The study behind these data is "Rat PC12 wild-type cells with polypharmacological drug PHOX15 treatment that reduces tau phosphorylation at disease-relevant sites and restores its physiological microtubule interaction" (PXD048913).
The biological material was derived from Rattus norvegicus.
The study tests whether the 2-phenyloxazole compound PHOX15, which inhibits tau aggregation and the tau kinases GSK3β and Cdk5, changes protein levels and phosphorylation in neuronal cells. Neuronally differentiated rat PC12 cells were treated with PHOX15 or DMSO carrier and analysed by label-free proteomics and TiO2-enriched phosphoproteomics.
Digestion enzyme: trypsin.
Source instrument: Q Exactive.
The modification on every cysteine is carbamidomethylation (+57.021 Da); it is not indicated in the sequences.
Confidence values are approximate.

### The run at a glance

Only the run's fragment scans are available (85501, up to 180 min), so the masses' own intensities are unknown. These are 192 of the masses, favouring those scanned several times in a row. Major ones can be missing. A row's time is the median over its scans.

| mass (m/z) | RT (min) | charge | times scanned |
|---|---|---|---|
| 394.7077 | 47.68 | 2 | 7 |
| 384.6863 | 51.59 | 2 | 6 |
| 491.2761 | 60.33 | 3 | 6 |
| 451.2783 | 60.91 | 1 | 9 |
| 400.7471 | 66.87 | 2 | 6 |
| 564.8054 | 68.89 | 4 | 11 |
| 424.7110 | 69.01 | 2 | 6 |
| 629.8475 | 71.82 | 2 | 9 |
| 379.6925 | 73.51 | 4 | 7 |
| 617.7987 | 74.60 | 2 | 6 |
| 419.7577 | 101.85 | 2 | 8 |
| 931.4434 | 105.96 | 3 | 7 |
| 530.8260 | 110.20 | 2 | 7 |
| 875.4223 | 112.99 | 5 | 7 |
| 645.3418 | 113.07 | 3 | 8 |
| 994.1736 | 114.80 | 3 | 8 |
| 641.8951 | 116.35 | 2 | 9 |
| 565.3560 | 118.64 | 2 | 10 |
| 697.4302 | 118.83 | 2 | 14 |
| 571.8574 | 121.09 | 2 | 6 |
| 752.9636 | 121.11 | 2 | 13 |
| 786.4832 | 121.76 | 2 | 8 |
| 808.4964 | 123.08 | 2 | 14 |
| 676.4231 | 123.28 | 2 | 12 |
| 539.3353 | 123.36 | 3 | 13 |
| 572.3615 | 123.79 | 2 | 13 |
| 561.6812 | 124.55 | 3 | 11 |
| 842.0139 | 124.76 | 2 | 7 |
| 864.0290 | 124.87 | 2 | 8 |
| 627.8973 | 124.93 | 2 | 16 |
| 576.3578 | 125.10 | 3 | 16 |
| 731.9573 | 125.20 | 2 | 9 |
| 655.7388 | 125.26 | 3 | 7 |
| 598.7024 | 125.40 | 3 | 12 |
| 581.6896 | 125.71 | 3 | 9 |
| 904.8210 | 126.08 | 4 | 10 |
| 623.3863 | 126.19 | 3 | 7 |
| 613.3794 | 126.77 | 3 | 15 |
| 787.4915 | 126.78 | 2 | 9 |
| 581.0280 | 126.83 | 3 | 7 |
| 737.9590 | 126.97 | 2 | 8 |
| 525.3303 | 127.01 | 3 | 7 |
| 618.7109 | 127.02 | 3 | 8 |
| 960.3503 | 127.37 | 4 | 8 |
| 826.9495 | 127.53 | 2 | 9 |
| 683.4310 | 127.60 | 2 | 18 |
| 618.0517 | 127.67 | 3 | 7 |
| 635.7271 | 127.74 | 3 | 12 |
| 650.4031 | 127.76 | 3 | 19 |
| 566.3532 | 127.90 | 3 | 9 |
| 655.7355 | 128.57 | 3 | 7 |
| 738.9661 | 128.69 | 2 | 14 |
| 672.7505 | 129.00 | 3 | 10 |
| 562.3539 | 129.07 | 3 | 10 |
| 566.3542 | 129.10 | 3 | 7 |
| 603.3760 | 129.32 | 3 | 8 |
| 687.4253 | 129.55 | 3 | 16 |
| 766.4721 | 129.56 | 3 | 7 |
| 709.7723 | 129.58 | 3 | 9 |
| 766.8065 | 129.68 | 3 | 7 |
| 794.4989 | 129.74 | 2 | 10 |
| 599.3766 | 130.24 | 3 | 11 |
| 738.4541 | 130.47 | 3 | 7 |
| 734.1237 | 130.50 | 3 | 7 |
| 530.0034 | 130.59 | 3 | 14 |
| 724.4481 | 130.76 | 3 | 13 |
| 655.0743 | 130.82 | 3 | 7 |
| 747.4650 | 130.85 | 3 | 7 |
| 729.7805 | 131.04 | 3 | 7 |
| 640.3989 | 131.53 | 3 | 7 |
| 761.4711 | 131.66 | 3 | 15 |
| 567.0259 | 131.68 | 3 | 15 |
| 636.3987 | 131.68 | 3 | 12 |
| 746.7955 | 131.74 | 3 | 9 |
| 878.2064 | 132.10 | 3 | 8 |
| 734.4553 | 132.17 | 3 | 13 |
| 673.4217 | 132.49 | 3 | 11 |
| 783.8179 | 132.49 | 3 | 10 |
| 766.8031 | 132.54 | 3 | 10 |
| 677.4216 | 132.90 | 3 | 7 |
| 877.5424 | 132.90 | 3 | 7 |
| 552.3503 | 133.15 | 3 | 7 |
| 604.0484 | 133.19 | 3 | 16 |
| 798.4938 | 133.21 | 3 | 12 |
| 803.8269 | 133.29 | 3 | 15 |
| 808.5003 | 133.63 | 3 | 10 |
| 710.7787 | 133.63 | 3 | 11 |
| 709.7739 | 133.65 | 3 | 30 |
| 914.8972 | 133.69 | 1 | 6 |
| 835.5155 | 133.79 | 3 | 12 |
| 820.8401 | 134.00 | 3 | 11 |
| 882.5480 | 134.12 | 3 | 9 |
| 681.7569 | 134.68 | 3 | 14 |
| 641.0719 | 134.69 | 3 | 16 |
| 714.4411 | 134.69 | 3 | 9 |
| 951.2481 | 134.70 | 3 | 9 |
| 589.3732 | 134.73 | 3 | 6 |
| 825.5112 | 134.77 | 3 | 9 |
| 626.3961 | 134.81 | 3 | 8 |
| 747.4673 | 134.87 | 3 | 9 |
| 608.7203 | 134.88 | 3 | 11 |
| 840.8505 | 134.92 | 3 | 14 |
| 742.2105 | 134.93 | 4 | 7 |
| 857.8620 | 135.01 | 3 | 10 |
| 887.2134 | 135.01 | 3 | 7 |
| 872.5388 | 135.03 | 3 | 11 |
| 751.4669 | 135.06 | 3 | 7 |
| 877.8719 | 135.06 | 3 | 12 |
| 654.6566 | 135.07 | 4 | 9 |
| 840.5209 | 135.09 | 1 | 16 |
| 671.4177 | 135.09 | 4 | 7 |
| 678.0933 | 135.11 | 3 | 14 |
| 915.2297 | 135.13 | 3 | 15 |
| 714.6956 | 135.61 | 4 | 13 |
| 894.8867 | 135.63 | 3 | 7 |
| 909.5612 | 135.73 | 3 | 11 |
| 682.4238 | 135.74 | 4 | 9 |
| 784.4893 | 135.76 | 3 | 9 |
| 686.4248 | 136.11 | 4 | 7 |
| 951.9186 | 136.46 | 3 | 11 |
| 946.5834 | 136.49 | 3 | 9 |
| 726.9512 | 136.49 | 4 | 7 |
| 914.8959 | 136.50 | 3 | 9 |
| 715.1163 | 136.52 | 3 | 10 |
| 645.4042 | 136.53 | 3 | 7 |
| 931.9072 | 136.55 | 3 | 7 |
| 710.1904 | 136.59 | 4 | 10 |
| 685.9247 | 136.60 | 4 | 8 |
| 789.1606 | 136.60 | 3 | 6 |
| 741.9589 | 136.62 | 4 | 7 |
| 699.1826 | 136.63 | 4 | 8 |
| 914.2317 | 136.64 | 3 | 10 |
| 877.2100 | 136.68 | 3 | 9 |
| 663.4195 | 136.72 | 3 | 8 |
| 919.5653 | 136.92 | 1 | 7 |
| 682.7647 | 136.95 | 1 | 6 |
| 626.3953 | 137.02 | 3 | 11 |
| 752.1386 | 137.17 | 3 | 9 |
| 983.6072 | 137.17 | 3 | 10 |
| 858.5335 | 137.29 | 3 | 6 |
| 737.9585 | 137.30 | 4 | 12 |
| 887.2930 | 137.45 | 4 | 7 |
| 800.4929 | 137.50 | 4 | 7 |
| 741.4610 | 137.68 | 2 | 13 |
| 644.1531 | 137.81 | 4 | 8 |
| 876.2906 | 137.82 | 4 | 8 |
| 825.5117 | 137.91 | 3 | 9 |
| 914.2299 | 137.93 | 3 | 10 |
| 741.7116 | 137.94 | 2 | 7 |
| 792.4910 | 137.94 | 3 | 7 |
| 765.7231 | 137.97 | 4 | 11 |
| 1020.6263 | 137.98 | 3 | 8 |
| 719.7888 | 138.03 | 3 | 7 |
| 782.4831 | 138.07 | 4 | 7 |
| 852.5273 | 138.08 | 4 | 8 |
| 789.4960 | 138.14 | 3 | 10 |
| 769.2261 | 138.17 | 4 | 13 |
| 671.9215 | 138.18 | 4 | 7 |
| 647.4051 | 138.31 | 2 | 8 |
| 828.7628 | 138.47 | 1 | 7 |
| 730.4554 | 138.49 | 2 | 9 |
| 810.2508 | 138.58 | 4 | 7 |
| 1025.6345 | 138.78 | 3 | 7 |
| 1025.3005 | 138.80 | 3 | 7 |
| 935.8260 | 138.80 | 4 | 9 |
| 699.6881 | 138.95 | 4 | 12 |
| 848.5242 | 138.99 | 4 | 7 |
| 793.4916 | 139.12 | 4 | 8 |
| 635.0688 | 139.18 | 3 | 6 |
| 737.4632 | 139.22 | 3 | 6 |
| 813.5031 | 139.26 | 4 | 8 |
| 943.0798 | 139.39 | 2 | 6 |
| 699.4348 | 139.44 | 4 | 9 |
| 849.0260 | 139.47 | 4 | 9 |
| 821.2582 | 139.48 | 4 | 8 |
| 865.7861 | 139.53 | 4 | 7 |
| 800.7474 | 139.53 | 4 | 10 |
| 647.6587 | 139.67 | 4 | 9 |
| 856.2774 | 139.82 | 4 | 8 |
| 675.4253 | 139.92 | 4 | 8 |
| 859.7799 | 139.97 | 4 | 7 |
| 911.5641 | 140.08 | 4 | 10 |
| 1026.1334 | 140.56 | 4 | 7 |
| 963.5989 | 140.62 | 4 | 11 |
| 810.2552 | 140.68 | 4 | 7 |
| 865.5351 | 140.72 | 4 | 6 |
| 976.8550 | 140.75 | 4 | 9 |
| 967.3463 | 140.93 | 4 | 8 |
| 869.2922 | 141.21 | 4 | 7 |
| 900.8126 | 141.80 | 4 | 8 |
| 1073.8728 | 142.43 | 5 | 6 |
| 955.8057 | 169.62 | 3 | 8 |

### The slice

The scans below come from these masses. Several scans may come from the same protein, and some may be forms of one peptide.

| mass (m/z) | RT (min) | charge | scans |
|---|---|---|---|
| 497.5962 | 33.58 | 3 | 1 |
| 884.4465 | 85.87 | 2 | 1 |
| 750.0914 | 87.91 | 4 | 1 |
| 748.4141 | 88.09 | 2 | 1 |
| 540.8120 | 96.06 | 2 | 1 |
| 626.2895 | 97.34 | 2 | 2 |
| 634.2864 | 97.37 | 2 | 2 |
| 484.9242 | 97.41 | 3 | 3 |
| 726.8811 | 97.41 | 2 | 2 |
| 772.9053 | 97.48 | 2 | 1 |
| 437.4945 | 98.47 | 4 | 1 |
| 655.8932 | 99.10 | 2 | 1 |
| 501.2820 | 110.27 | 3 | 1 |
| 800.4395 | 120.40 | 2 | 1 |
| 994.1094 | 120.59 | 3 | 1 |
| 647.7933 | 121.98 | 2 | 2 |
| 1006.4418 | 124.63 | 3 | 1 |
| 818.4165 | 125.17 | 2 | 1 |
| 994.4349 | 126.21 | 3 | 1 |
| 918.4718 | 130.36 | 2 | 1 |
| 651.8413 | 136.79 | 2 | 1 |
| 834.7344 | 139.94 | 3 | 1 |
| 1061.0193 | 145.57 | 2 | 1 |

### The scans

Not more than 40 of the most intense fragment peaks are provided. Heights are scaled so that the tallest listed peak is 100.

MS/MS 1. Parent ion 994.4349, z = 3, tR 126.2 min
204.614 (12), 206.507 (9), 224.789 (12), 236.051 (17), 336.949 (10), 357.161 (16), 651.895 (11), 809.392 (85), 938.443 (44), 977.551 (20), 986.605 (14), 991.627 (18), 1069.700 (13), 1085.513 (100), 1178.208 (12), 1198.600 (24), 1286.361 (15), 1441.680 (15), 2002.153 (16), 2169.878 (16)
Best candidate: CPVCCSTFTDLEANQLFEPMTGTFR (low)
Annotation:
204.614 12 ?
206.507 9 ?
224.789 12 ?
236.051 17 ?
336.949 10 ?
357.161 16 b3+
651.895 11 ?
809.392 85 ?
938.443 44 y8+
977.551 20 ?
986.605 14 ?
991.627 18 ?
1069.700 13 ?
1085.513 100 y9+
1178.208 12 ?
1198.600 24 y10+
1286.361 15 ?
1441.680 15 ?
2002.153 16 ?
2169.878 16 ?

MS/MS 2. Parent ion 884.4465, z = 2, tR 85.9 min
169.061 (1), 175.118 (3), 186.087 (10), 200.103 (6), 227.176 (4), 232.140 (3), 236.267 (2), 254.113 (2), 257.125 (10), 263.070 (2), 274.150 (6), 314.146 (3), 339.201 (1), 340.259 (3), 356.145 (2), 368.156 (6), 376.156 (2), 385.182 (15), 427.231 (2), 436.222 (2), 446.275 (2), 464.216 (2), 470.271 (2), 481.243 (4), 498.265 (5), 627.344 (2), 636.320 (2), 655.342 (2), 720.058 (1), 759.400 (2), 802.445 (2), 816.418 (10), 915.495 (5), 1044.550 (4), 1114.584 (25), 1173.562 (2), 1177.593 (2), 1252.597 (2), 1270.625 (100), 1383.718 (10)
Best candidate: ANAQIPEEVGPSEASLR (high)
Annotation:
169.061 1 b2-NH3+
175.118 3 y1+
186.087 10 b2+
200.103 6 internal AQ
227.176 4 ?
232.140 3 ?
236.267 2 ?
254.113 2 ?
257.125 10 b3+
263.070 2 ?
274.150 6 ?
314.146 3 internal NAQ
339.201 1 internal QIP
340.259 3 ?
356.145 2 internal PEE
368.156 6 b4-NH3+
376.156 2 ?
385.182 15 b4+
427.231 2 internal NAQI
436.222 2 ?
446.275 2 y4+
464.216 2 ?
470.271 2 a5+
481.243 4 b5-NH3+
498.265 5 b5+
627.344 2 ?
636.320 2 ?
655.342 2 ?
720.058 1 ?
759.400 2 y7+
802.445 2 ?
816.418 10 y8+
915.495 5 y9+
1044.550 4 y10+
1114.584 25 ?
1173.562 2 y11+
1177.593 2 ?
1252.597 2 y12-H2O+
1270.625 100 y12+
1383.718 10 y13+

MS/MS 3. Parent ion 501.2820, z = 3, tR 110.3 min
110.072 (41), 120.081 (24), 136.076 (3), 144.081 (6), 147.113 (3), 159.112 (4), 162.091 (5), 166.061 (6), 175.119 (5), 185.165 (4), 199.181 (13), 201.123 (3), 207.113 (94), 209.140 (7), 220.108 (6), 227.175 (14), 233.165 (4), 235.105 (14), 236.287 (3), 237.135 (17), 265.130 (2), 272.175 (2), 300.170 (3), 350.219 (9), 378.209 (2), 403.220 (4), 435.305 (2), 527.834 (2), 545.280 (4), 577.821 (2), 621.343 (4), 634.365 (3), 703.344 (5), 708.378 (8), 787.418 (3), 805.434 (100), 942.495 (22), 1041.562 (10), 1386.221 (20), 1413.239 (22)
Best candidate: SFIIVHPSWFIR (high)
Annotation:
110.072 41 H immonium
120.081 24 F immonium
136.076 3 ?
144.081 6 ?
147.113 3 ?
159.112 4 ?
162.091 5 ?
166.061 6 ?
175.119 5 y1+
185.165 4 ?
199.181 13 internal II-CO
201.123 3 ?
207.113 94 a2+
209.140 7 internal VH-CO
220.108 6 ?
227.175 14 internal II
233.165 4 ?
235.105 14 b2+
236.287 3 ?
237.135 17 internal VH
265.130 2 ?
272.175 2 ?
300.170 3 ?
350.219 9 internal IVH
378.209 2 ?
403.220 4 y6++
435.305 2 ?
527.834 2 ?
545.280 4 ?
577.821 2 y9++
621.343 4 y4+
634.365 3 y10++
703.344 5 ?
708.378 8 y5+
787.418 3 y6-H2O+
805.434 100 y6+
942.495 22 y7+
1041.562 10 y8+
1386.221 20 ?
1413.239 22 ?

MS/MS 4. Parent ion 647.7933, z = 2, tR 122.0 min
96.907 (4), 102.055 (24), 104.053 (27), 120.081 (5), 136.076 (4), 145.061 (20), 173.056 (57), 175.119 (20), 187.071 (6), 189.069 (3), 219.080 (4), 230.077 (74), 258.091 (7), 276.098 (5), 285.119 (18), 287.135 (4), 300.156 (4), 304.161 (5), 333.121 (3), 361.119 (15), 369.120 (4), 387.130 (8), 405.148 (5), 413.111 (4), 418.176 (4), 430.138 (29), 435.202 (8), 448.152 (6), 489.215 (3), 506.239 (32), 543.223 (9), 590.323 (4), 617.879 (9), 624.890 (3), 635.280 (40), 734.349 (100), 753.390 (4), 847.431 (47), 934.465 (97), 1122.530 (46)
Best candidate: [Carbamyl]-EGMSIVEAMER (fairly high)
Annotation:
96.907 4 ?
102.055 24 E immonium
104.053 27 M immonium
120.081 5 ?
136.076 4 ?
145.061 20 a1+
173.056 57 b1+
175.119 20 y1+
187.071 6 ?
189.069 3 internal GM
219.080 4 internal MS
230.077 74 b2+
258.091 7 ?
276.098 5 ?
285.119 18 ?
287.135 4 y2-NH3+
300.156 4 internal VEA
304.161 5 y2+
333.121 3 a3+
361.119 15 b3+
369.120 4 ?
387.130 8 ?
405.148 5 ?
413.111 4 ?
418.176 4 y3-NH3+
430.138 29 b4-H2O+
435.202 8 y3+
448.152 6 b4+
489.215 3 y4-NH3+
506.239 32 y4+
543.223 9 b5-H2O+
590.323 4 ?
617.879 9 ?
624.890 3 ?
635.280 40 y5+
734.349 100 y6+
753.390 4 ?
847.431 47 y7+
934.465 97 y8+
1122.530 46 y10+

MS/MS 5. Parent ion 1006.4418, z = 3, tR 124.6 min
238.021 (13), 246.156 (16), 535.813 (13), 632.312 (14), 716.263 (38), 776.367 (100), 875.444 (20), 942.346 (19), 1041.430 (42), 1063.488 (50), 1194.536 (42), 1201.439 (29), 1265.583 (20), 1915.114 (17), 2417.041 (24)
Best candidate: [Carbamyl]-FSHDADPEVSYNSIFAMGMVGSGTNNAR (very low)
Annotation:
238.021 13 ?
246.156 16 y2+
535.813 13 ?
632.312 14 y6+
716.263 38 b6+
776.367 100 y8+
875.444 20 y9+
942.346 19 b8+
1041.430 42 b9+
1063.488 50 y11+
1194.536 42 y12+
1201.439 29 ?
1265.583 20 y13+
1915.114 17 ?
2417.041 24 ?

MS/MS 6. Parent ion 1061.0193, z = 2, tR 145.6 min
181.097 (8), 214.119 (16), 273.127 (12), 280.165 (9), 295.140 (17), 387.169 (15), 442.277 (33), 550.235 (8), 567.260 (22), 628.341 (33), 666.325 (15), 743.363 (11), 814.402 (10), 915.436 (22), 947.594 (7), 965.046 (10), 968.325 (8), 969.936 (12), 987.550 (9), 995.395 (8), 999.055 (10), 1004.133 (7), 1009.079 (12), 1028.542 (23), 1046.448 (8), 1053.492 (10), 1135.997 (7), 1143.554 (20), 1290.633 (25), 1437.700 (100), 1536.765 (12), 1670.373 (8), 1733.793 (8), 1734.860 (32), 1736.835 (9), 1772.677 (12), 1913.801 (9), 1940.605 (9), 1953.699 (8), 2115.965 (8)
Best candidate: [Acetyl]-MVNPTVFFDITADGEPLGR (high)
Annotation:
181.097 8 ?
214.119 16 internal VN
273.127 12 b2+
280.165 9 ?
295.140 17 ?
387.169 15 b3+
442.277 33 y4+
550.235 8 ?
567.260 22 b5-H2O+
628.341 33 y6+
666.325 15 b6-H2O+
743.363 11 y7+
814.402 10 y8+
915.436 22 ?
947.594 7 ?
965.046 10 ?
968.325 8 ?
969.936 12 ?
987.550 9 ?
995.395 8 ?
999.055 10 ?
1004.133 7 ?
1009.079 12 ?
1028.542 23 y10+
1046.448 8 ?
1053.492 10 ?
1135.997 7 ?
1143.554 20 y11+
1290.633 25 y12+
1437.700 100 y13+
1536.765 12 y14+
1670.373 8 ?
1733.793 8 ?
1734.860 32 y16+
1736.835 9 ?
1772.677 12 ?
1913.801 9 ?
1940.605 9 ?
1953.699 8 ?
2115.965 8 ?

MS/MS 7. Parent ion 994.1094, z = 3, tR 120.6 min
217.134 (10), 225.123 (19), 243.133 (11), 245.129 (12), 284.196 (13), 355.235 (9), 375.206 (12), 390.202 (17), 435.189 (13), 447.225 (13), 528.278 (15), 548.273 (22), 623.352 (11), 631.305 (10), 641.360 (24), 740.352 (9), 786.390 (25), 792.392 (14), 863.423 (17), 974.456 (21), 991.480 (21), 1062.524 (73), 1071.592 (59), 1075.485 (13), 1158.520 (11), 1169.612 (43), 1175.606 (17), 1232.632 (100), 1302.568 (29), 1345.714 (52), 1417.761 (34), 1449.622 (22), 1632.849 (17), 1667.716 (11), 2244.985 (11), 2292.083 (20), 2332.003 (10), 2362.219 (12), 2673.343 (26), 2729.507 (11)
Best candidate: [Acetyl]-SLFGTTSGFGTGGTSMFGSTTTDNHNPMK (fairly high)
Annotation:
217.134 10 ?
225.123 19 b2-H2O+
243.133 11 b2+
245.129 12 y4++
284.196 13 ?
355.235 9 ?
375.206 12 y3+
390.202 17 b3+
435.189 13 ?
447.225 13 b4+
528.278 15 ?
548.273 22 b5+
623.352 11 ?
631.305 10 b6-H2O+
641.360 24 ?
740.352 9 y6+
786.390 25 ?
792.392 14 ?
863.423 17 ?
974.456 21 ?
991.480 21 ?
1062.524 73 ?
1071.592 59 ?
1075.485 13 ?
1158.520 11 y10+
1169.612 43 ?
1175.606 17 ?
1232.632 100 ?
1302.568 29 y12+
1345.714 52 ?
1417.761 34 ?
1449.622 22 ?
1632.849 17 ?
1667.716 11 y15+
2244.985 11 y22+
2292.083 20 ?
2332.003 10 y23+
2362.219 12 ?
2673.343 26 ?
2729.507 11 ?
Probably mixed in: IGIASQALGIAQASLDCAVK (2+), giving 284.196: b3+, 355.235: b4+, 641.360: b7+, 792.392: y7+, 1062.524: y10+, 1175.606: y11+, 1232.632: y12+, 1345.714: y13+

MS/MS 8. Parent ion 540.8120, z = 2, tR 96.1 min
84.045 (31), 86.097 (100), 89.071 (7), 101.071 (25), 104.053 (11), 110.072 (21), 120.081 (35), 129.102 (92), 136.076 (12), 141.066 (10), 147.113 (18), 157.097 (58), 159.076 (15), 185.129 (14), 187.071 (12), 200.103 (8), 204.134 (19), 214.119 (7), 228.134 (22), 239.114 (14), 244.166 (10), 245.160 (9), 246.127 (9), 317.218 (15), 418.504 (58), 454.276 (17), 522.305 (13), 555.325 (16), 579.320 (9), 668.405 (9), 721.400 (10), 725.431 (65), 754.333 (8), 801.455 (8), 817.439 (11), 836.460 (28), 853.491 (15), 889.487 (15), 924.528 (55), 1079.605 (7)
Best candidate: [Carbamyl]-LAQGLTHLGK (fairly high)
Annotation:
84.045 31 Q-NH3 immonium
86.097 100 L/I immonium
89.071 7 ?
101.071 25 Q immonium
104.053 11 ?
110.072 21 H immonium
120.081 35 ?
129.102 92 a1+
136.076 12 ?
141.066 10 ?
147.113 18 y1+
157.097 58 b1+
159.076 15 ?
185.129 14 ?
187.071 12 ?
200.103 8 internal AQ
204.134 19 y2+
214.119 7 ?
228.134 22 b2+
239.114 14 internal TH
244.166 10 ?
245.160 9 ?
246.127 9 ?
317.218 15 y3+
418.504 58 ?
454.276 17 y4+
522.305 13 ?
555.325 16 y5+
579.320 9 ?
668.405 9 y6+
721.400 10 ?
725.431 65 y7+
754.333 8 ?
801.455 8 ?
817.439 11 ?
836.460 28 y8-NH3+
853.491 15 y8+
889.487 15 ?
924.528 55 y9+
1079.605 7 ?

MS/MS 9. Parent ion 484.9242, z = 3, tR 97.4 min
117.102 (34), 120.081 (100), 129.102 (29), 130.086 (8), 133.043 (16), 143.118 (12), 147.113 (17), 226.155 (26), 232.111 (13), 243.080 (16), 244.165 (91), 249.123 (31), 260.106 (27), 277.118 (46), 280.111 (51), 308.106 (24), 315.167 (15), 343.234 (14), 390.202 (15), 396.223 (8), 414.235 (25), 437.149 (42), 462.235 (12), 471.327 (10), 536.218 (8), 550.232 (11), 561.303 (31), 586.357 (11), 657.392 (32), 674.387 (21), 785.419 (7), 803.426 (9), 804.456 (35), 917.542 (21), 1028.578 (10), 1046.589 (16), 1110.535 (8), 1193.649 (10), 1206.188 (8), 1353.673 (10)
Best candidate: VCFELFADKVPK (high)
Annotation:
117.102 34 ?
120.081 100 F immonium
129.102 29 y1-H2O+
130.086 8 y1-NH3+
133.043 16 C(cam) immonium
143.118 12 ?
147.113 17 y1+
226.155 26 y2-H2O+
232.111 13 a2+
243.080 16 ?
244.165 91 y2+
249.123 31 internal FE-CO
260.106 27 b2+
277.118 46 internal FE
280.111 51 internal CF-CO
308.106 24 internal CF
315.167 15 internal ADK
343.234 14 y3+
390.202 15 internal FEL
396.223 8 ?
414.235 25 internal ADKV
437.149 42 internal CFE
462.235 12 internal FADK
471.327 10 y4+
536.218 8 b4+
550.232 11 internal CFEL
561.303 31 ?
586.357 11 y5+
657.392 32 y6+
674.387 21 ?
785.419 7 ?
803.426 9 ?
804.456 35 y7+
917.542 21 y8+
1028.578 10 y9-H2O+
1046.589 16 y9+
1110.535 8 b9+
1193.649 10 y10+
1206.188 8 ?
1353.673 10 y11+

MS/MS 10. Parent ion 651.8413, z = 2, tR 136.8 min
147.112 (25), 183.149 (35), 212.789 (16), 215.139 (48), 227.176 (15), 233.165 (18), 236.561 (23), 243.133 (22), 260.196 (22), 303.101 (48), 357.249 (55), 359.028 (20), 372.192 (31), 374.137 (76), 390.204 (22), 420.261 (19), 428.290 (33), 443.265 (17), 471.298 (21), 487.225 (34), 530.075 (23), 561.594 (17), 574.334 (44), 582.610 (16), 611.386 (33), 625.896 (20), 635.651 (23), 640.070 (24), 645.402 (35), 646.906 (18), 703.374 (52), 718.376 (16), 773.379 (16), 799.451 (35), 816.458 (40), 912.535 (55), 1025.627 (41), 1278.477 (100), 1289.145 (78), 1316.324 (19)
Best candidate: [Acetyl]-MEALLEGIQTR (high)
Annotation:
147.112 25 ?
183.149 35 ?
212.789 16 ?
215.139 48 ?
227.176 15 ?
233.165 18 ?
236.561 23 ?
243.133 22 ?
260.196 22 ?
303.101 48 b2+
357.249 55 ?
359.028 20 ?
372.192 31 ?
374.137 76 b3+
390.204 22 ?
420.261 19 ?
428.290 33 ?
443.265 17 ?
471.298 21 ?
487.225 34 b4+
530.075 23 ?
561.594 17 ?
574.334 44 y5+
582.610 16 ?
611.386 33 ?
625.896 20 ?
635.651 23 ?
640.070 24 ?
645.402 35 ?
646.906 18 ?
703.374 52 y6+
718.376 16 ?
773.379 16 ?
799.451 35 ?
816.458 40 y7+
912.535 55 ?
1025.627 41 ?
1278.477 100 ?
1289.145 78 ?
1316.324 19 ?
Probably mixed in: EIFLSQPILLELEAPLK (3+), giving 147.112: y1+, 243.133: b2+, 260.196: y2+, 357.249: y3+, 390.204: b3+, 428.290: y4+, 718.376: b6+, 799.451: y7+, 912.535: y8+, 1025.627: y9+

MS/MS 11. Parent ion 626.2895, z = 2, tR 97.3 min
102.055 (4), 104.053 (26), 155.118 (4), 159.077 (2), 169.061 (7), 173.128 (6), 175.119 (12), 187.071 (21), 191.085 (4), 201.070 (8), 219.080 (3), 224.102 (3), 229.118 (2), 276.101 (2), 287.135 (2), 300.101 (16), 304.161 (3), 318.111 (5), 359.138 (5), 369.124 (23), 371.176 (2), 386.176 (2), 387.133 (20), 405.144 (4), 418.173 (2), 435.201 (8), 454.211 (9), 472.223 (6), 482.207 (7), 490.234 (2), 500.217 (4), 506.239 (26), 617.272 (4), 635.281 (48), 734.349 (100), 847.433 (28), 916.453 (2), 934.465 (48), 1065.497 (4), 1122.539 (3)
Compared with scan 4, this peptide measures about 43.01 Da lighter. Recurring here: that scan's y1+, y2+, y3+, y4+, y5+, y6+, y7+ and y8+. Shifted by that mass: scan 4's b2+ to 187.071, b3+ to 318.111, b4+ to 405.144.
Best candidate: EGMSIVEAMER (high)
Annotation:
102.055 4 a1+
104.053 26 M immonium
155.118 4 ?
159.077 2 a2+
169.061 7 b2-H2O+
173.128 6 ?
175.119 12 y1+
187.071 21 b2+
191.085 4 internal MS-CO
201.070 8 internal MS-H2O
219.080 3 internal MS
224.102 3 ?
229.118 2 internal VE
276.101 2 internal GMS
287.135 2 y2-NH3+
300.101 16 b3-H2O+
304.161 3 y2+
318.111 5 b3+
359.138 5 ?
369.124 23 ?
371.176 2 ?
386.176 2 ?
387.133 20 b4-H2O+
405.144 4 b4+
418.173 2 y3-NH3+
435.201 8 y3+
454.211 9 ?
472.223 6 ?
482.207 7 ?
490.234 2 ?
500.217 4 b5-H2O+
506.239 26 y4+
617.272 4 ?
635.281 48 y5+
734.349 100 y6+
847.433 28 y7+
916.453 2 y8-H2O+
934.465 48 y8+
1065.497 4 y9+
1122.539 3 ?

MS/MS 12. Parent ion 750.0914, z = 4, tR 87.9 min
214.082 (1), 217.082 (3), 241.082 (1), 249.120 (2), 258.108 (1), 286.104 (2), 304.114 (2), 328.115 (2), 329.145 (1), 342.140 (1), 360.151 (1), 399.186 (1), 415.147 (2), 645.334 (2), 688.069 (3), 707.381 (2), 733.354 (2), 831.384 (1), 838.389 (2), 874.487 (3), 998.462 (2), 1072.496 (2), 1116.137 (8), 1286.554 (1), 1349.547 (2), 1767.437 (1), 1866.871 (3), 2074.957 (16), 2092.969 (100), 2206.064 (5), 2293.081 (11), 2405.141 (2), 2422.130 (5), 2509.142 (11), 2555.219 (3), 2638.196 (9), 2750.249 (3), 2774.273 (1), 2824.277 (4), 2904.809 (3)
Best candidate: SSGQESESIPEYTAEEEREDNRLWR (fairly high)
Annotation:
214.082 1 b3-H2O+
217.082 3 internal ES
241.082 1 ?
249.120 2 ?
258.108 1 internal QE
286.104 2 internal SES-H2O
304.114 2 internal SES
328.115 2 ?
329.145 1 ?
342.140 1 b4-H2O+
360.151 1 b4+
399.186 1 ?
415.147 2 ?
645.334 2 ?
688.069 3 ?
707.381 2 ?
733.354 2 ?
831.384 1 ?
838.389 2 ?
874.487 3 ?
998.462 2 y15++
1072.496 2 ?
1116.137 8 ?
1286.554 1 ?
1349.547 2 ?
1767.437 1 ?
1866.871 3 y14+
2074.957 16 y16-H2O+
2092.969 100 y16+
2206.064 5 y17+
2293.081 11 y18+
2405.141 2 ?
2422.130 5 y19+
2509.142 11 y20+
2555.219 3 ?
2638.196 9 y21+
2750.249 3 ?
2774.273 1 ?
2824.277 4 ?
2904.809 3 ?

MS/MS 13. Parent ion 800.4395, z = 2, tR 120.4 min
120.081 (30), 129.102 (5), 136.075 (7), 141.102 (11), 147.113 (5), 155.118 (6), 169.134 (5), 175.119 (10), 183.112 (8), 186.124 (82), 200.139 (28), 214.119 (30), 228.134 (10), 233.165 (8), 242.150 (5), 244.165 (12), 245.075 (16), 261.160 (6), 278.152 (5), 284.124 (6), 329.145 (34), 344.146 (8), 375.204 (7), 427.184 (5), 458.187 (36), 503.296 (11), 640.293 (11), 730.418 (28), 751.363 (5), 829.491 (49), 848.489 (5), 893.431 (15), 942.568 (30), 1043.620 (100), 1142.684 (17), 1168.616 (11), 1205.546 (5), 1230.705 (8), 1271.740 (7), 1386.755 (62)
Best candidate: QEAEVNKVKAIENK (fairly high)
Annotation:
120.081 30 ?
129.102 5 y1-H2O+
136.075 7 ?
141.102 11 ?
147.113 5 y1+
155.118 6 ?
169.134 5 ?
175.119 10 ?
183.112 8 ?
186.124 82 ?
200.139 28 ?
214.119 30 ?
228.134 10 ?
233.165 8 ?
242.150 5 ?
244.165 12 ?
245.075 16 ?
261.160 6 y2+
278.152 5 ?
284.124 6 ?
329.145 34 b3+
344.146 8 ?
375.204 7 ?
427.184 5 ?
458.187 36 b4+
503.296 11 ?
640.293 11 ?
730.418 28 ?
751.363 5 ?
829.491 49 ?
848.489 5 ?
893.431 15 ?
942.568 30 ?
1043.620 100 y9+
1142.684 17 y10+
1168.616 11 ?
1205.546 5 ?
1230.705 8 ?
1271.740 7 y11+
1386.755 62 ?

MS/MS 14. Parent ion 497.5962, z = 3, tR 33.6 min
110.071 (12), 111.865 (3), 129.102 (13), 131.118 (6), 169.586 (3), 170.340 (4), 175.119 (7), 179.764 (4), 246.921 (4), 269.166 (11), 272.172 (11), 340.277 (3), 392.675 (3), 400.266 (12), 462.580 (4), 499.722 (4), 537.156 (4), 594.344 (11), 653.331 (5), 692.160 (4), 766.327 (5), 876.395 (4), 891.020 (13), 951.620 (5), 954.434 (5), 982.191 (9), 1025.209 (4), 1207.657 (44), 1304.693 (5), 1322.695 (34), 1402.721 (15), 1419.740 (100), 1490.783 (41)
Best candidate: APDNRETLGHKPR (fairly high)
Annotation:
110.071 12 H immonium
111.865 3 ?
129.102 13 ?
131.118 6 ?
169.586 3 ?
170.340 4 ?
175.119 7 y1+
179.764 4 ?
246.921 4 ?
269.166 11 y4++
272.172 11 y2+
340.277 3 ?
392.675 3 ?
400.266 12 y3+
462.580 4 ?
499.722 4 ?
537.156 4 ?
594.344 11 y5+
653.331 5 y11-NH3++
692.160 4 ?
766.327 5 ?
876.395 4 ?
891.020 13 ?
951.620 5 ?
954.434 5 ?
982.191 9 ?
1025.209 4 ?
1207.657 44 y10+
1304.693 5 y11-H2O+
1322.695 34 y11+
1402.721 15 y12-NH3+
1419.740 100 y12+
1490.783 41 precursor+

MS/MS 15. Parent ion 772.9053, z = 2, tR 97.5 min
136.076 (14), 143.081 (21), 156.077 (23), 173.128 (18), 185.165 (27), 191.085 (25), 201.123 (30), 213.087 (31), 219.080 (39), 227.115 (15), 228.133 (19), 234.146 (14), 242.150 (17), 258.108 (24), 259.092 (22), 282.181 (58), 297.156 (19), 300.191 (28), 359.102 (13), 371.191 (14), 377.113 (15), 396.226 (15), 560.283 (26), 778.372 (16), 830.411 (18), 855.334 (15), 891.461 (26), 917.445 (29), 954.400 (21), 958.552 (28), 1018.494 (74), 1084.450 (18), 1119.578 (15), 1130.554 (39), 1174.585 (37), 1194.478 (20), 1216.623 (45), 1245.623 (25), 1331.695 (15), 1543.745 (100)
Best candidate: CESLVQEGLLATPK (low)
Annotation:
136.076 14 ?
143.081 21 ?
156.077 23 ?
173.128 18 ?
185.165 27 ?
191.085 25 ?
201.123 30 ?
213.087 31 ?
219.080 39 ?
227.115 15 ?
228.133 19 ?
234.146 14 ?
242.150 17 ?
258.108 24 ?
259.092 22 ?
282.181 58 ?
297.156 19 ?
300.191 28 ?
359.102 13 b3-H2O+
371.191 14 ?
377.113 15 b3+
396.226 15 ?
560.283 26 ?
778.372 16 ?
830.411 18 ?
855.334 15 ?
891.461 26 ?
917.445 29 ?
954.400 21 ?
958.552 28 ?
1018.494 74 ?
1084.450 18 ?
1119.578 15 ?
1130.554 39 ?
1174.585 37 ?
1194.478 20 ?
1216.623 45 ?
1245.623 25 ?
1331.695 15 ?
1543.745 100 ?
Probably mixed in: EEAPDILCLQETK (2+), giving 259.092: b2+, 778.372: y6+, 891.461: y7+, 1119.578: y9+, 1216.623: y10+

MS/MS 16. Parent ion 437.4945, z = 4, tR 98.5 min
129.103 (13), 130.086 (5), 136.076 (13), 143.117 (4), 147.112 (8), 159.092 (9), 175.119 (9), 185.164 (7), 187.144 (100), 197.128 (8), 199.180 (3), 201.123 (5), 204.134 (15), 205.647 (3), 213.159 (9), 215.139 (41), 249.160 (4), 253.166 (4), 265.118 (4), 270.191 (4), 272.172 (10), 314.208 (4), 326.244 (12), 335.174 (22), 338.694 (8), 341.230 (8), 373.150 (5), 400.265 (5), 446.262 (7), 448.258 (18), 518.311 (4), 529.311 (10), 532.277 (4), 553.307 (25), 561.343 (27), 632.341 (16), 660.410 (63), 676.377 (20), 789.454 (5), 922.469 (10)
Best candidate: LRAPDLEYLFEKPR (high)
Annotation:
129.103 13 ?
130.086 5 ?
136.076 13 Y immonium
143.117 4 ?
147.112 8 ?
159.092 9 ?
175.119 9 y1+
185.164 7 ?
187.144 100 ?
197.128 8 ?
199.180 3 ?
201.123 5 ?
204.134 15 ?
205.647 3 ?
213.159 9 ?
215.139 41 ?
249.160 4 ?
253.166 4 b2-NH3+
265.118 4 ?
270.191 4 b2+
272.172 10 y2+
314.208 4 ?
326.244 12 ?
335.174 22 ?
338.694 8 y5++
341.230 8 b3+
373.150 5 ?
400.265 5 y3+
446.262 7 ?
448.258 18 ?
518.311 4 ?
529.311 10 y4+
532.277 4 y8-H2O++
553.307 25 b5+
561.343 27 ?
632.341 16 ?
660.410 63 ?
676.377 20 y5+
789.454 5 y6+
922.469 10 ?
Probably mixed in: TLVLLMGK (2+), giving 147.112: y1+, 204.134: y2+, 215.139: b2+, 314.208: b3+, 335.174: y3+, 448.258: y4+, 561.343: y5+, 660.410: y6+

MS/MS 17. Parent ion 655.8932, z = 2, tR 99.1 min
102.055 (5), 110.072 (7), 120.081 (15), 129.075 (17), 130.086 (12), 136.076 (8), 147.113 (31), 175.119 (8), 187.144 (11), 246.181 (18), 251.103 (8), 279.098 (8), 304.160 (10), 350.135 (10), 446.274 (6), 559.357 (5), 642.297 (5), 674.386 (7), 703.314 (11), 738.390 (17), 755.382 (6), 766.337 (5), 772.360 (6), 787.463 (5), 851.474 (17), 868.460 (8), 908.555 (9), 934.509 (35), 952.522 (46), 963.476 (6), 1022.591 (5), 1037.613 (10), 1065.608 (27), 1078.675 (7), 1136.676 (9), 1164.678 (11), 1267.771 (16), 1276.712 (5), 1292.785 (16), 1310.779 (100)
Best candidate: [Carbamyl]-AQREPLLTLVK (low)
Annotation:
102.055 5 E immonium
110.072 7 ?
120.081 15 ?
129.075 17 ?
130.086 12 y1-NH3+
136.076 8 ?
147.113 31 y1+
175.119 8 ?
187.144 11 ?
246.181 18 y2+
251.103 8 ?
279.098 8 ?
304.160 10 ?
350.135 10 ?
446.274 6 ?
559.357 5 ?
642.297 5 ?
674.386 7 ?
703.314 11 ?
738.390 17 b6+
755.382 6 ?
766.337 5 ?
772.360 6 ?
787.463 5 ?
851.474 17 b7+
868.460 8 ?
908.555 9 ?
934.509 35 b8-H2O+
952.522 46 b8+
963.476 6 ?
1022.591 5 ?
1037.613 10 a9+
1065.608 27 b9+
1078.675 7 ?
1136.676 9 a10+
1164.678 11 b10+
1267.771 16 ?
1276.712 5 ?
1292.785 16 ?
1310.779 100 precursor+

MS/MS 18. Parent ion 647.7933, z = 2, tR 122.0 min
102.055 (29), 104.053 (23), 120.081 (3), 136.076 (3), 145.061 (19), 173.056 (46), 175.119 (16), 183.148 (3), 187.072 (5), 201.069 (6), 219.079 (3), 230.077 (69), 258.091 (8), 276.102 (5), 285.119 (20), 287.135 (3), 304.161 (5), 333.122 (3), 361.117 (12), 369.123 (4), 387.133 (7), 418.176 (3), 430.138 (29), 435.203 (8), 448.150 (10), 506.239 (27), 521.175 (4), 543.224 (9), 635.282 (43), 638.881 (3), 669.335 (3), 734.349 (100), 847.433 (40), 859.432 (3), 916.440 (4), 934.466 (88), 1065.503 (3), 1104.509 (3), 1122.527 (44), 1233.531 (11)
Same precursor as scan 4 and at about the same time. Shared peaks include that scan's y2+, y3+, y4+, y5+, y6+, y7+, y8+ and y10+.
Best candidate: [Carbamyl]-EGMSIVEAMER (fairly high)
Annotation:
102.055 29 E immonium
104.053 23 M immonium
120.081 3 ?
136.076 3 ?
145.061 19 a1+
173.056 46 b1+
175.119 16 y1+
183.148 3 ?
187.072 5 ?
201.069 6 internal MS-H2O
219.079 3 internal MS
230.077 69 b2+
258.091 8 internal GMS-H2O
276.102 5 internal GMS
285.119 20 ?
287.135 3 y2-NH3+
304.161 5 y2+
333.122 3 a3+
361.117 12 b3+
369.123 4 ?
387.133 7 ?
418.176 3 y3-NH3+
430.138 29 b4-H2O+
435.203 8 y3+
448.150 10 b4+
506.239 27 y4+
521.175 4 ?
543.224 9 b5-H2O+
635.282 43 y5+
638.881 3 ?
669.335 3 ?
734.349 100 y6+
847.433 40 y7+
859.432 3 ?
916.440 4 ?
934.466 88 y8+
1065.503 3 y9+
1104.509 3 y10-H2O+
1122.527 44 y10+
1233.531 11 ?

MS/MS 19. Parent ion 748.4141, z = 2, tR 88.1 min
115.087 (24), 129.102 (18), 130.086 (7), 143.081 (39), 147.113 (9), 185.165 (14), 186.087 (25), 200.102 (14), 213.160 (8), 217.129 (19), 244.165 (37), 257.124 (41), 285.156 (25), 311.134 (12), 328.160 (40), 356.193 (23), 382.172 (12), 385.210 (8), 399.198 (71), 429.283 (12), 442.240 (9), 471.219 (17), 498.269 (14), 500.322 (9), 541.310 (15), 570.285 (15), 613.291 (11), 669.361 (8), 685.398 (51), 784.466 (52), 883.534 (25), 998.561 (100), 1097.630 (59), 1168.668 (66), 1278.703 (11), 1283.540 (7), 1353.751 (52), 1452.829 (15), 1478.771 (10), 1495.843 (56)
Best candidate: [Carbamyl]-VGQAVDVVGQAGKPK (fairly high)
Annotation:
115.087 24 a1+
129.102 18 y1-H2O+
130.086 7 y1-NH3+
143.081 39 b1+
147.113 9 y1+
185.165 14 ?
186.087 25 internal GQ
200.102 14 b2+
213.160 8 ?
217.129 19 ?
244.165 37 y2+
257.124 41 internal GQA
285.156 25 internal VGQ
311.134 12 b3-NH3+
328.160 40 b3+
356.193 23 internal GQAV
382.172 12 b4-NH3+
385.210 8 internal AVDV
399.198 71 b4+
429.283 12 y4+
442.240 9 ?
471.219 17 ?
498.269 14 b5+
500.322 9 y5+
541.310 15 ?
570.285 15 ?
613.291 11 b6+
669.361 8 ?
685.398 51 y7+
784.466 52 y8+
883.534 25 y9+
998.561 100 y10+
1097.630 59 y11+
1168.668 66 y12+
1278.703 11 y13-H2O+
1283.540 7 ?
1353.751 52 y14+
1452.829 15 ?
1478.771 10 ?
1495.843 56 ?

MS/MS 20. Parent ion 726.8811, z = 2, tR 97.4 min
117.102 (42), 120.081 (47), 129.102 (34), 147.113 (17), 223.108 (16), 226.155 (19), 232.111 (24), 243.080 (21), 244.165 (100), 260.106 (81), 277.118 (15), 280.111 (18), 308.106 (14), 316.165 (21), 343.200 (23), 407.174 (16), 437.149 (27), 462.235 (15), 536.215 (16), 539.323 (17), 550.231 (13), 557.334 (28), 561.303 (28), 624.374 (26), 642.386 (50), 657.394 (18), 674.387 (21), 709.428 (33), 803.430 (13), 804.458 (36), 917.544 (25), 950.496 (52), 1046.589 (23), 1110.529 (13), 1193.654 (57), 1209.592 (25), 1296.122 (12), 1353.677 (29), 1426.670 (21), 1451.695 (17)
Same neutral mass as scan 9, in a different charge state and at about the same time. The peaks in common include scan 9's y1+, y2+, y6+, y7+, y8+, y9+, y10+ and y11+.
Best candidate: VCFELFADKVPK (high)
Annotation:
117.102 42 ?
120.081 47 F immonium
129.102 34 y1-H2O+
147.113 17 y1+
223.108 16 ?
226.155 19 y2-H2O+
232.111 24 a2+
243.080 21 ?
244.165 100 y2+
260.106 81 b2+
277.118 15 internal FE
280.111 18 internal CF-CO
308.106 14 internal CF
316.165 21 ?
343.200 23 internal DKV
407.174 16 b3+
437.149 27 internal CFE
462.235 15 internal FADK
536.215 16 b4+
539.323 17 ?
550.231 13 internal CFEL
557.334 28 ?
561.303 28 ?
624.374 26 ?
642.386 50 ?
657.394 18 y6+
674.387 21 ?
709.428 33 ?
803.430 13 ?
804.458 36 y7+
917.544 25 y8+
950.496 52 ?
1046.589 23 y9+
1110.529 13 b9+
1193.654 57 y10+
1209.592 25 b10+
1296.122 12 ?
1353.677 29 y11+
1426.670 21 ?
1451.695 17 ?

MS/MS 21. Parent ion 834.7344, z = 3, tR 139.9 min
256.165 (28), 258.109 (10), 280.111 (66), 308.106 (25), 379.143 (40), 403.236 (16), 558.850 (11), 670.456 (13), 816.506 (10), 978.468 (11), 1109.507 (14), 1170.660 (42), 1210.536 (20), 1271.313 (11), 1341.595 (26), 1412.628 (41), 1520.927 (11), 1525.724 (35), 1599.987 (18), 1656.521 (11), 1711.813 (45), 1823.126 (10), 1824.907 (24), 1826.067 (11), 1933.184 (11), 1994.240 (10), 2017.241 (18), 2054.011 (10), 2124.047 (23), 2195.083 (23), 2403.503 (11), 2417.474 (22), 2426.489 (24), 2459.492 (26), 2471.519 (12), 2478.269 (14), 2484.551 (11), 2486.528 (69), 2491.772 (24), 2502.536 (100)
Best candidate: CFAADIISVLAMTMSGERECLK (fairly high)
Annotation:
256.165 28 ?
258.109 10 internal AAD
280.111 66 a2+
308.106 25 b2+
379.143 40 b3+
403.236 16 ?
558.850 11 ?
670.456 13 ?
816.506 10 ?
978.468 11 y8+
1109.507 14 y9+
1170.660 42 ?
1210.536 20 ?
1271.313 11 ?
1341.595 26 y11+
1412.628 41 y12+
1520.927 11 ?
1525.724 35 y13+
1599.987 18 ?
1656.521 11 ?
1711.813 45 y15+
1823.126 10 ?
1824.907 24 y16+
1826.067 11 ?
1933.184 11 ?
1994.240 10 ?
2017.241 18 ?
2054.011 10 ?
2124.047 23 y19+
2195.083 23 y20+
2403.503 11 ?
2417.474 22 ?
2426.489 24 ?
2459.492 26 ?
2471.519 12 ?
2478.269 14 ?
2484.551 11 ?
2486.528 69 ?
2491.772 24 ?
2502.536 100 ?

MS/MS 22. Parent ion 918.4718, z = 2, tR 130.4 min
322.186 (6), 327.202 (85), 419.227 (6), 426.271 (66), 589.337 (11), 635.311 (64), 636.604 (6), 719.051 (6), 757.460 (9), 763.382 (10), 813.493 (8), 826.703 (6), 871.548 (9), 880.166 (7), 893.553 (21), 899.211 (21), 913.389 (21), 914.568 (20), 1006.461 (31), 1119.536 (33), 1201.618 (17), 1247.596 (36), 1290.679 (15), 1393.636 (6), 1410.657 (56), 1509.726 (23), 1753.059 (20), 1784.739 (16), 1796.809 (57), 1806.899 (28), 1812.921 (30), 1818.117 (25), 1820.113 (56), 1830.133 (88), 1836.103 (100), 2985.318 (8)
Best candidate: [Carbamyl]-GLIVYQLENQPSEFR (fairly high)
Annotation:
322.186 6 y2+
327.202 85 b3+
419.227 6 ?
426.271 66 b4+
589.337 11 b5+
635.311 64 y5+
636.604 6 ?
719.051 6 ?
757.460 9 ?
763.382 10 y6+
813.493 8 ?
826.703 6 ?
871.548 9 ?
880.166 7 ?
893.553 21 ?
899.211 21 ?
913.389 21 ?
914.568 20 ?
1006.461 31 y8+
1119.536 33 y9+
1201.618 17 b10+
1247.596 36 y10+
1290.679 15 ?
1393.636 6 y11-NH3+
1410.657 56 y11+
1509.726 23 y12+
1753.059 20 ?
1784.739 16 ?
1796.809 57 ?
1806.899 28 ?
1812.921 30 ?
1818.117 25 ?
1820.113 56 ?
1830.133 88 ?
1836.103 100 ?
2985.318 8 ?

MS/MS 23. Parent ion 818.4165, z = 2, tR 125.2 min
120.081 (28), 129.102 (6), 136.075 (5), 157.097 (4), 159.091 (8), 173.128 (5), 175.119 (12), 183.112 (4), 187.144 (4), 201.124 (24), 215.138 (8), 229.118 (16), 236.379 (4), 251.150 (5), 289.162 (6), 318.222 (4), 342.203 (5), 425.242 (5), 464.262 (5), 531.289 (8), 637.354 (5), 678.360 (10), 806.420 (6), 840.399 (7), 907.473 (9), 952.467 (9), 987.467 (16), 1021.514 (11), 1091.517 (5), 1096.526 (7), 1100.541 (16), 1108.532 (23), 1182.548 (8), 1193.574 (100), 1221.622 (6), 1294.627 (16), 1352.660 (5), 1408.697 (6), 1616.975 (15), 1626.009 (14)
Best candidate: EVLTPGSWEAFMLR (high)
Annotation:
120.081 28 F immonium
129.102 6 ?
136.075 5 ?
157.097 4 ?
159.091 8 W immonium
173.128 5 ?
175.119 12 y1+
183.112 4 ?
187.144 4 internal LT-CO
201.124 24 a2+
215.138 8 internal LT
229.118 16 b2+
236.379 4 ?
251.150 5 ?
289.162 6 ?
318.222 4 ?
342.203 5 b3+
425.242 5 b4-H2O+
464.262 5 ?
531.289 8 ?
637.354 5 y5+
678.360 10 ?
806.420 6 ?
840.399 7 ?
907.473 9 ?
952.467 9 y7+
987.467 16 ?
1021.514 11 ?
1091.517 5 ?
1096.526 7 y9+
1100.541 16 ?
1108.532 23 ?
1182.548 8 ?
1193.574 100 y10+
1221.622 6 ?
1294.627 16 y11+
1352.660 5 ?
1408.697 6 ?
1616.975 15 ?
1626.009 14 ?
Probably mixed in: LHNVFNDFLMLSNTQFIENR (3+), giving 251.150: b2+, 289.162: y2+, 464.262: b4+, 531.289: y4+, 678.360: y5+, 806.420: y6+, 840.399: b7+, 987.467: b8+, 1021.514: y8+, 1108.532: y9+, 1221.622: y10+, 1352.660: y11+

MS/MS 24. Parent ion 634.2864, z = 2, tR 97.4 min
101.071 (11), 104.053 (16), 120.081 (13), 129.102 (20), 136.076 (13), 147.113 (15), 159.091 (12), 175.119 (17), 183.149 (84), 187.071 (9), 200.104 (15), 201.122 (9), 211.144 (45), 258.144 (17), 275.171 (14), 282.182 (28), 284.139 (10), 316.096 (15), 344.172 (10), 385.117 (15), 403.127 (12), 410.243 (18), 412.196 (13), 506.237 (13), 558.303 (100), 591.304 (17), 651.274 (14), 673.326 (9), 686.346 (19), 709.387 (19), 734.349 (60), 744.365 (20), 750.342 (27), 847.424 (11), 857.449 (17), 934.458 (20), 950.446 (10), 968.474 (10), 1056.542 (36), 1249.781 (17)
Compared with scan 11, this peptide measures about 15.99 Da heavier. Recurring here: scan 11's b2+, y1+, y4+, y6+, y7+ and y8+.
Best candidate: EGM[Oxidation]SIVEAMER (high)
Annotation:
101.071 11 ?
104.053 16 M immonium
120.081 13 ?
129.102 20 ?
136.076 13 ?
147.113 15 ?
159.091 12 ?
175.119 17 y1+
183.149 84 ?
187.071 9 b2+
200.104 15 ?
201.122 9 ?
211.144 45 ?
258.144 17 ?
275.171 14 ?
282.182 28 ?
284.139 10 ?
316.096 15 b3-H2O+
344.172 10 ?
385.117 15 ?
403.127 12 b4-H2O+
410.243 18 ?
412.196 13 ?
506.237 13 y4+
558.303 100 ?
591.304 17 ?
651.274 14 ?
673.326 9 ?
686.346 19 ?
709.387 19 ?
734.349 60 y6+
744.365 20 ?
750.342 27 ?
847.424 11 y7+
857.449 17 ?
934.458 20 y8+
950.446 10 ?
968.474 10 ?
1056.542 36 ?
1249.781 17 ?
Probably mixed in: PLAQLADPWQK (2+), giving 147.113: y1+, 211.144: b2+, 275.171: y2+, 282.182: b3+, 558.303: y4+, 673.326: y5+, 709.387: b7+, 744.365: y6+, 857.449: y7+, 1056.542: y9+

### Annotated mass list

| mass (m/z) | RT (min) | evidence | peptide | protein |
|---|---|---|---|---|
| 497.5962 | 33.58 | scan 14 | APDNRETLGHKPR | Stt3b |
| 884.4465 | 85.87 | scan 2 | ANAQIPEEVGPSEASLR | Ccdc115 |
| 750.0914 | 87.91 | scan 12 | SSGQESESIPEYTAEEEREDNRLWR | Prune2 |
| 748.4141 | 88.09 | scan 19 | [Carbamyl]-VGQAVDVVGQAGKPK | Psmd2 |
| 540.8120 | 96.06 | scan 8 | [Carbamyl]-LAQGLTHLGK | Psmd2 |
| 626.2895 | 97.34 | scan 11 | EGMSIVEAMER | Ppia |
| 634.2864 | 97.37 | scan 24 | EGM[Oxidation]SIVEAMER | Ppia |
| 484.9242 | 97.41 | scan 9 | VCFELFADKVPK | Ppia |
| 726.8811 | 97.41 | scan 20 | VCFELFADKVPK | Ppia |
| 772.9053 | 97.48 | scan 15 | CESLVQEGLLATPK (only a guess) | Champ1, if the peptide is right |
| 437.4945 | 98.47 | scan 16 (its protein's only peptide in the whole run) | LRAPDLEYLFEKPR | Sdhaf2 (rests on one peptide) |
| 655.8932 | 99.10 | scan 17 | [Carbamyl]-AQREPLLTLVK (uncertain) | Psmd2, if the peptide is right |
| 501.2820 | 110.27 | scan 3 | SFIIVHPSWFIR | Prune2 |
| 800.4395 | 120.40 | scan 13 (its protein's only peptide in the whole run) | QEAEVNKVKAIENK | Fam81b (rests on one peptide) |
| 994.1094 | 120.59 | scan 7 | [Acetyl]-SLFGTTSGFGTGGTSMFGSTTTDNHNPMK | Rae1 |
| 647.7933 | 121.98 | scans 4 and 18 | [Carbamyl]-EGMSIVEAMER | Ppia |
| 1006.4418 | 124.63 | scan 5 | [Carbamyl]-FSHDADPEVSYNSIFAMGMVGSGTNNAR (only a guess) | Psmd2, if the peptide is right |
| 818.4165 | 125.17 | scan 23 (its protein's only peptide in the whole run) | EVLTPGSWEAFMLR | Tfip11 (rests on one peptide) |
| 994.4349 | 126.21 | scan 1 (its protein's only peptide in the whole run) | CPVCCSTFTDLEANQLFEPMTGTFR (uncertain) | Gtf2e1, if the peptide is right (rests on one peptide) |
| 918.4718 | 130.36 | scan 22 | [Carbamyl]-GLIVYQLENQPSEFR | Rae1 |
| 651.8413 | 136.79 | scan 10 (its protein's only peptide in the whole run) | [Acetyl]-MEALLEGIQTR | Cep63 (rests on one peptide) |
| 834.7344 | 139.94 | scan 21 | CFAADIISVLAMTMSGERECLK | Psmd2 |
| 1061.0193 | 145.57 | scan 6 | [Acetyl]-MVNPTVFFDITADGEPLGR | Ppia |

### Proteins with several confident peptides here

- Scans 3 and 12: 2 peptides of Protein prune homolog 2 (Prune2, Q5BJR4). These scans cover residues 94-118 and 230-241 of its 322 residues.
- Scans 4, 6, 9, 11, 18, 20 and 24: 3 peptides of Peptidyl-prolyl cis-trans isomerase A (Ppia, P10111). These scans cover residues 1-31 and 134-144 of its 164 residues.
- Scans 7 and 22: 2 peptides of mRNA export factor (Rae1, Q3SWS8). These scans cover residues 2-30 and 191-205 of its 368 residues.
- Scans 8, 19 and 21: 3 peptides of 26S proteasome non-ATPase regulatory subunit 2 (Psmd2, Q4FZT9). These scans cover residues 120-141, 764-773 and 846-860 of its 908 residues. Scans 5 and 17 may belong here too.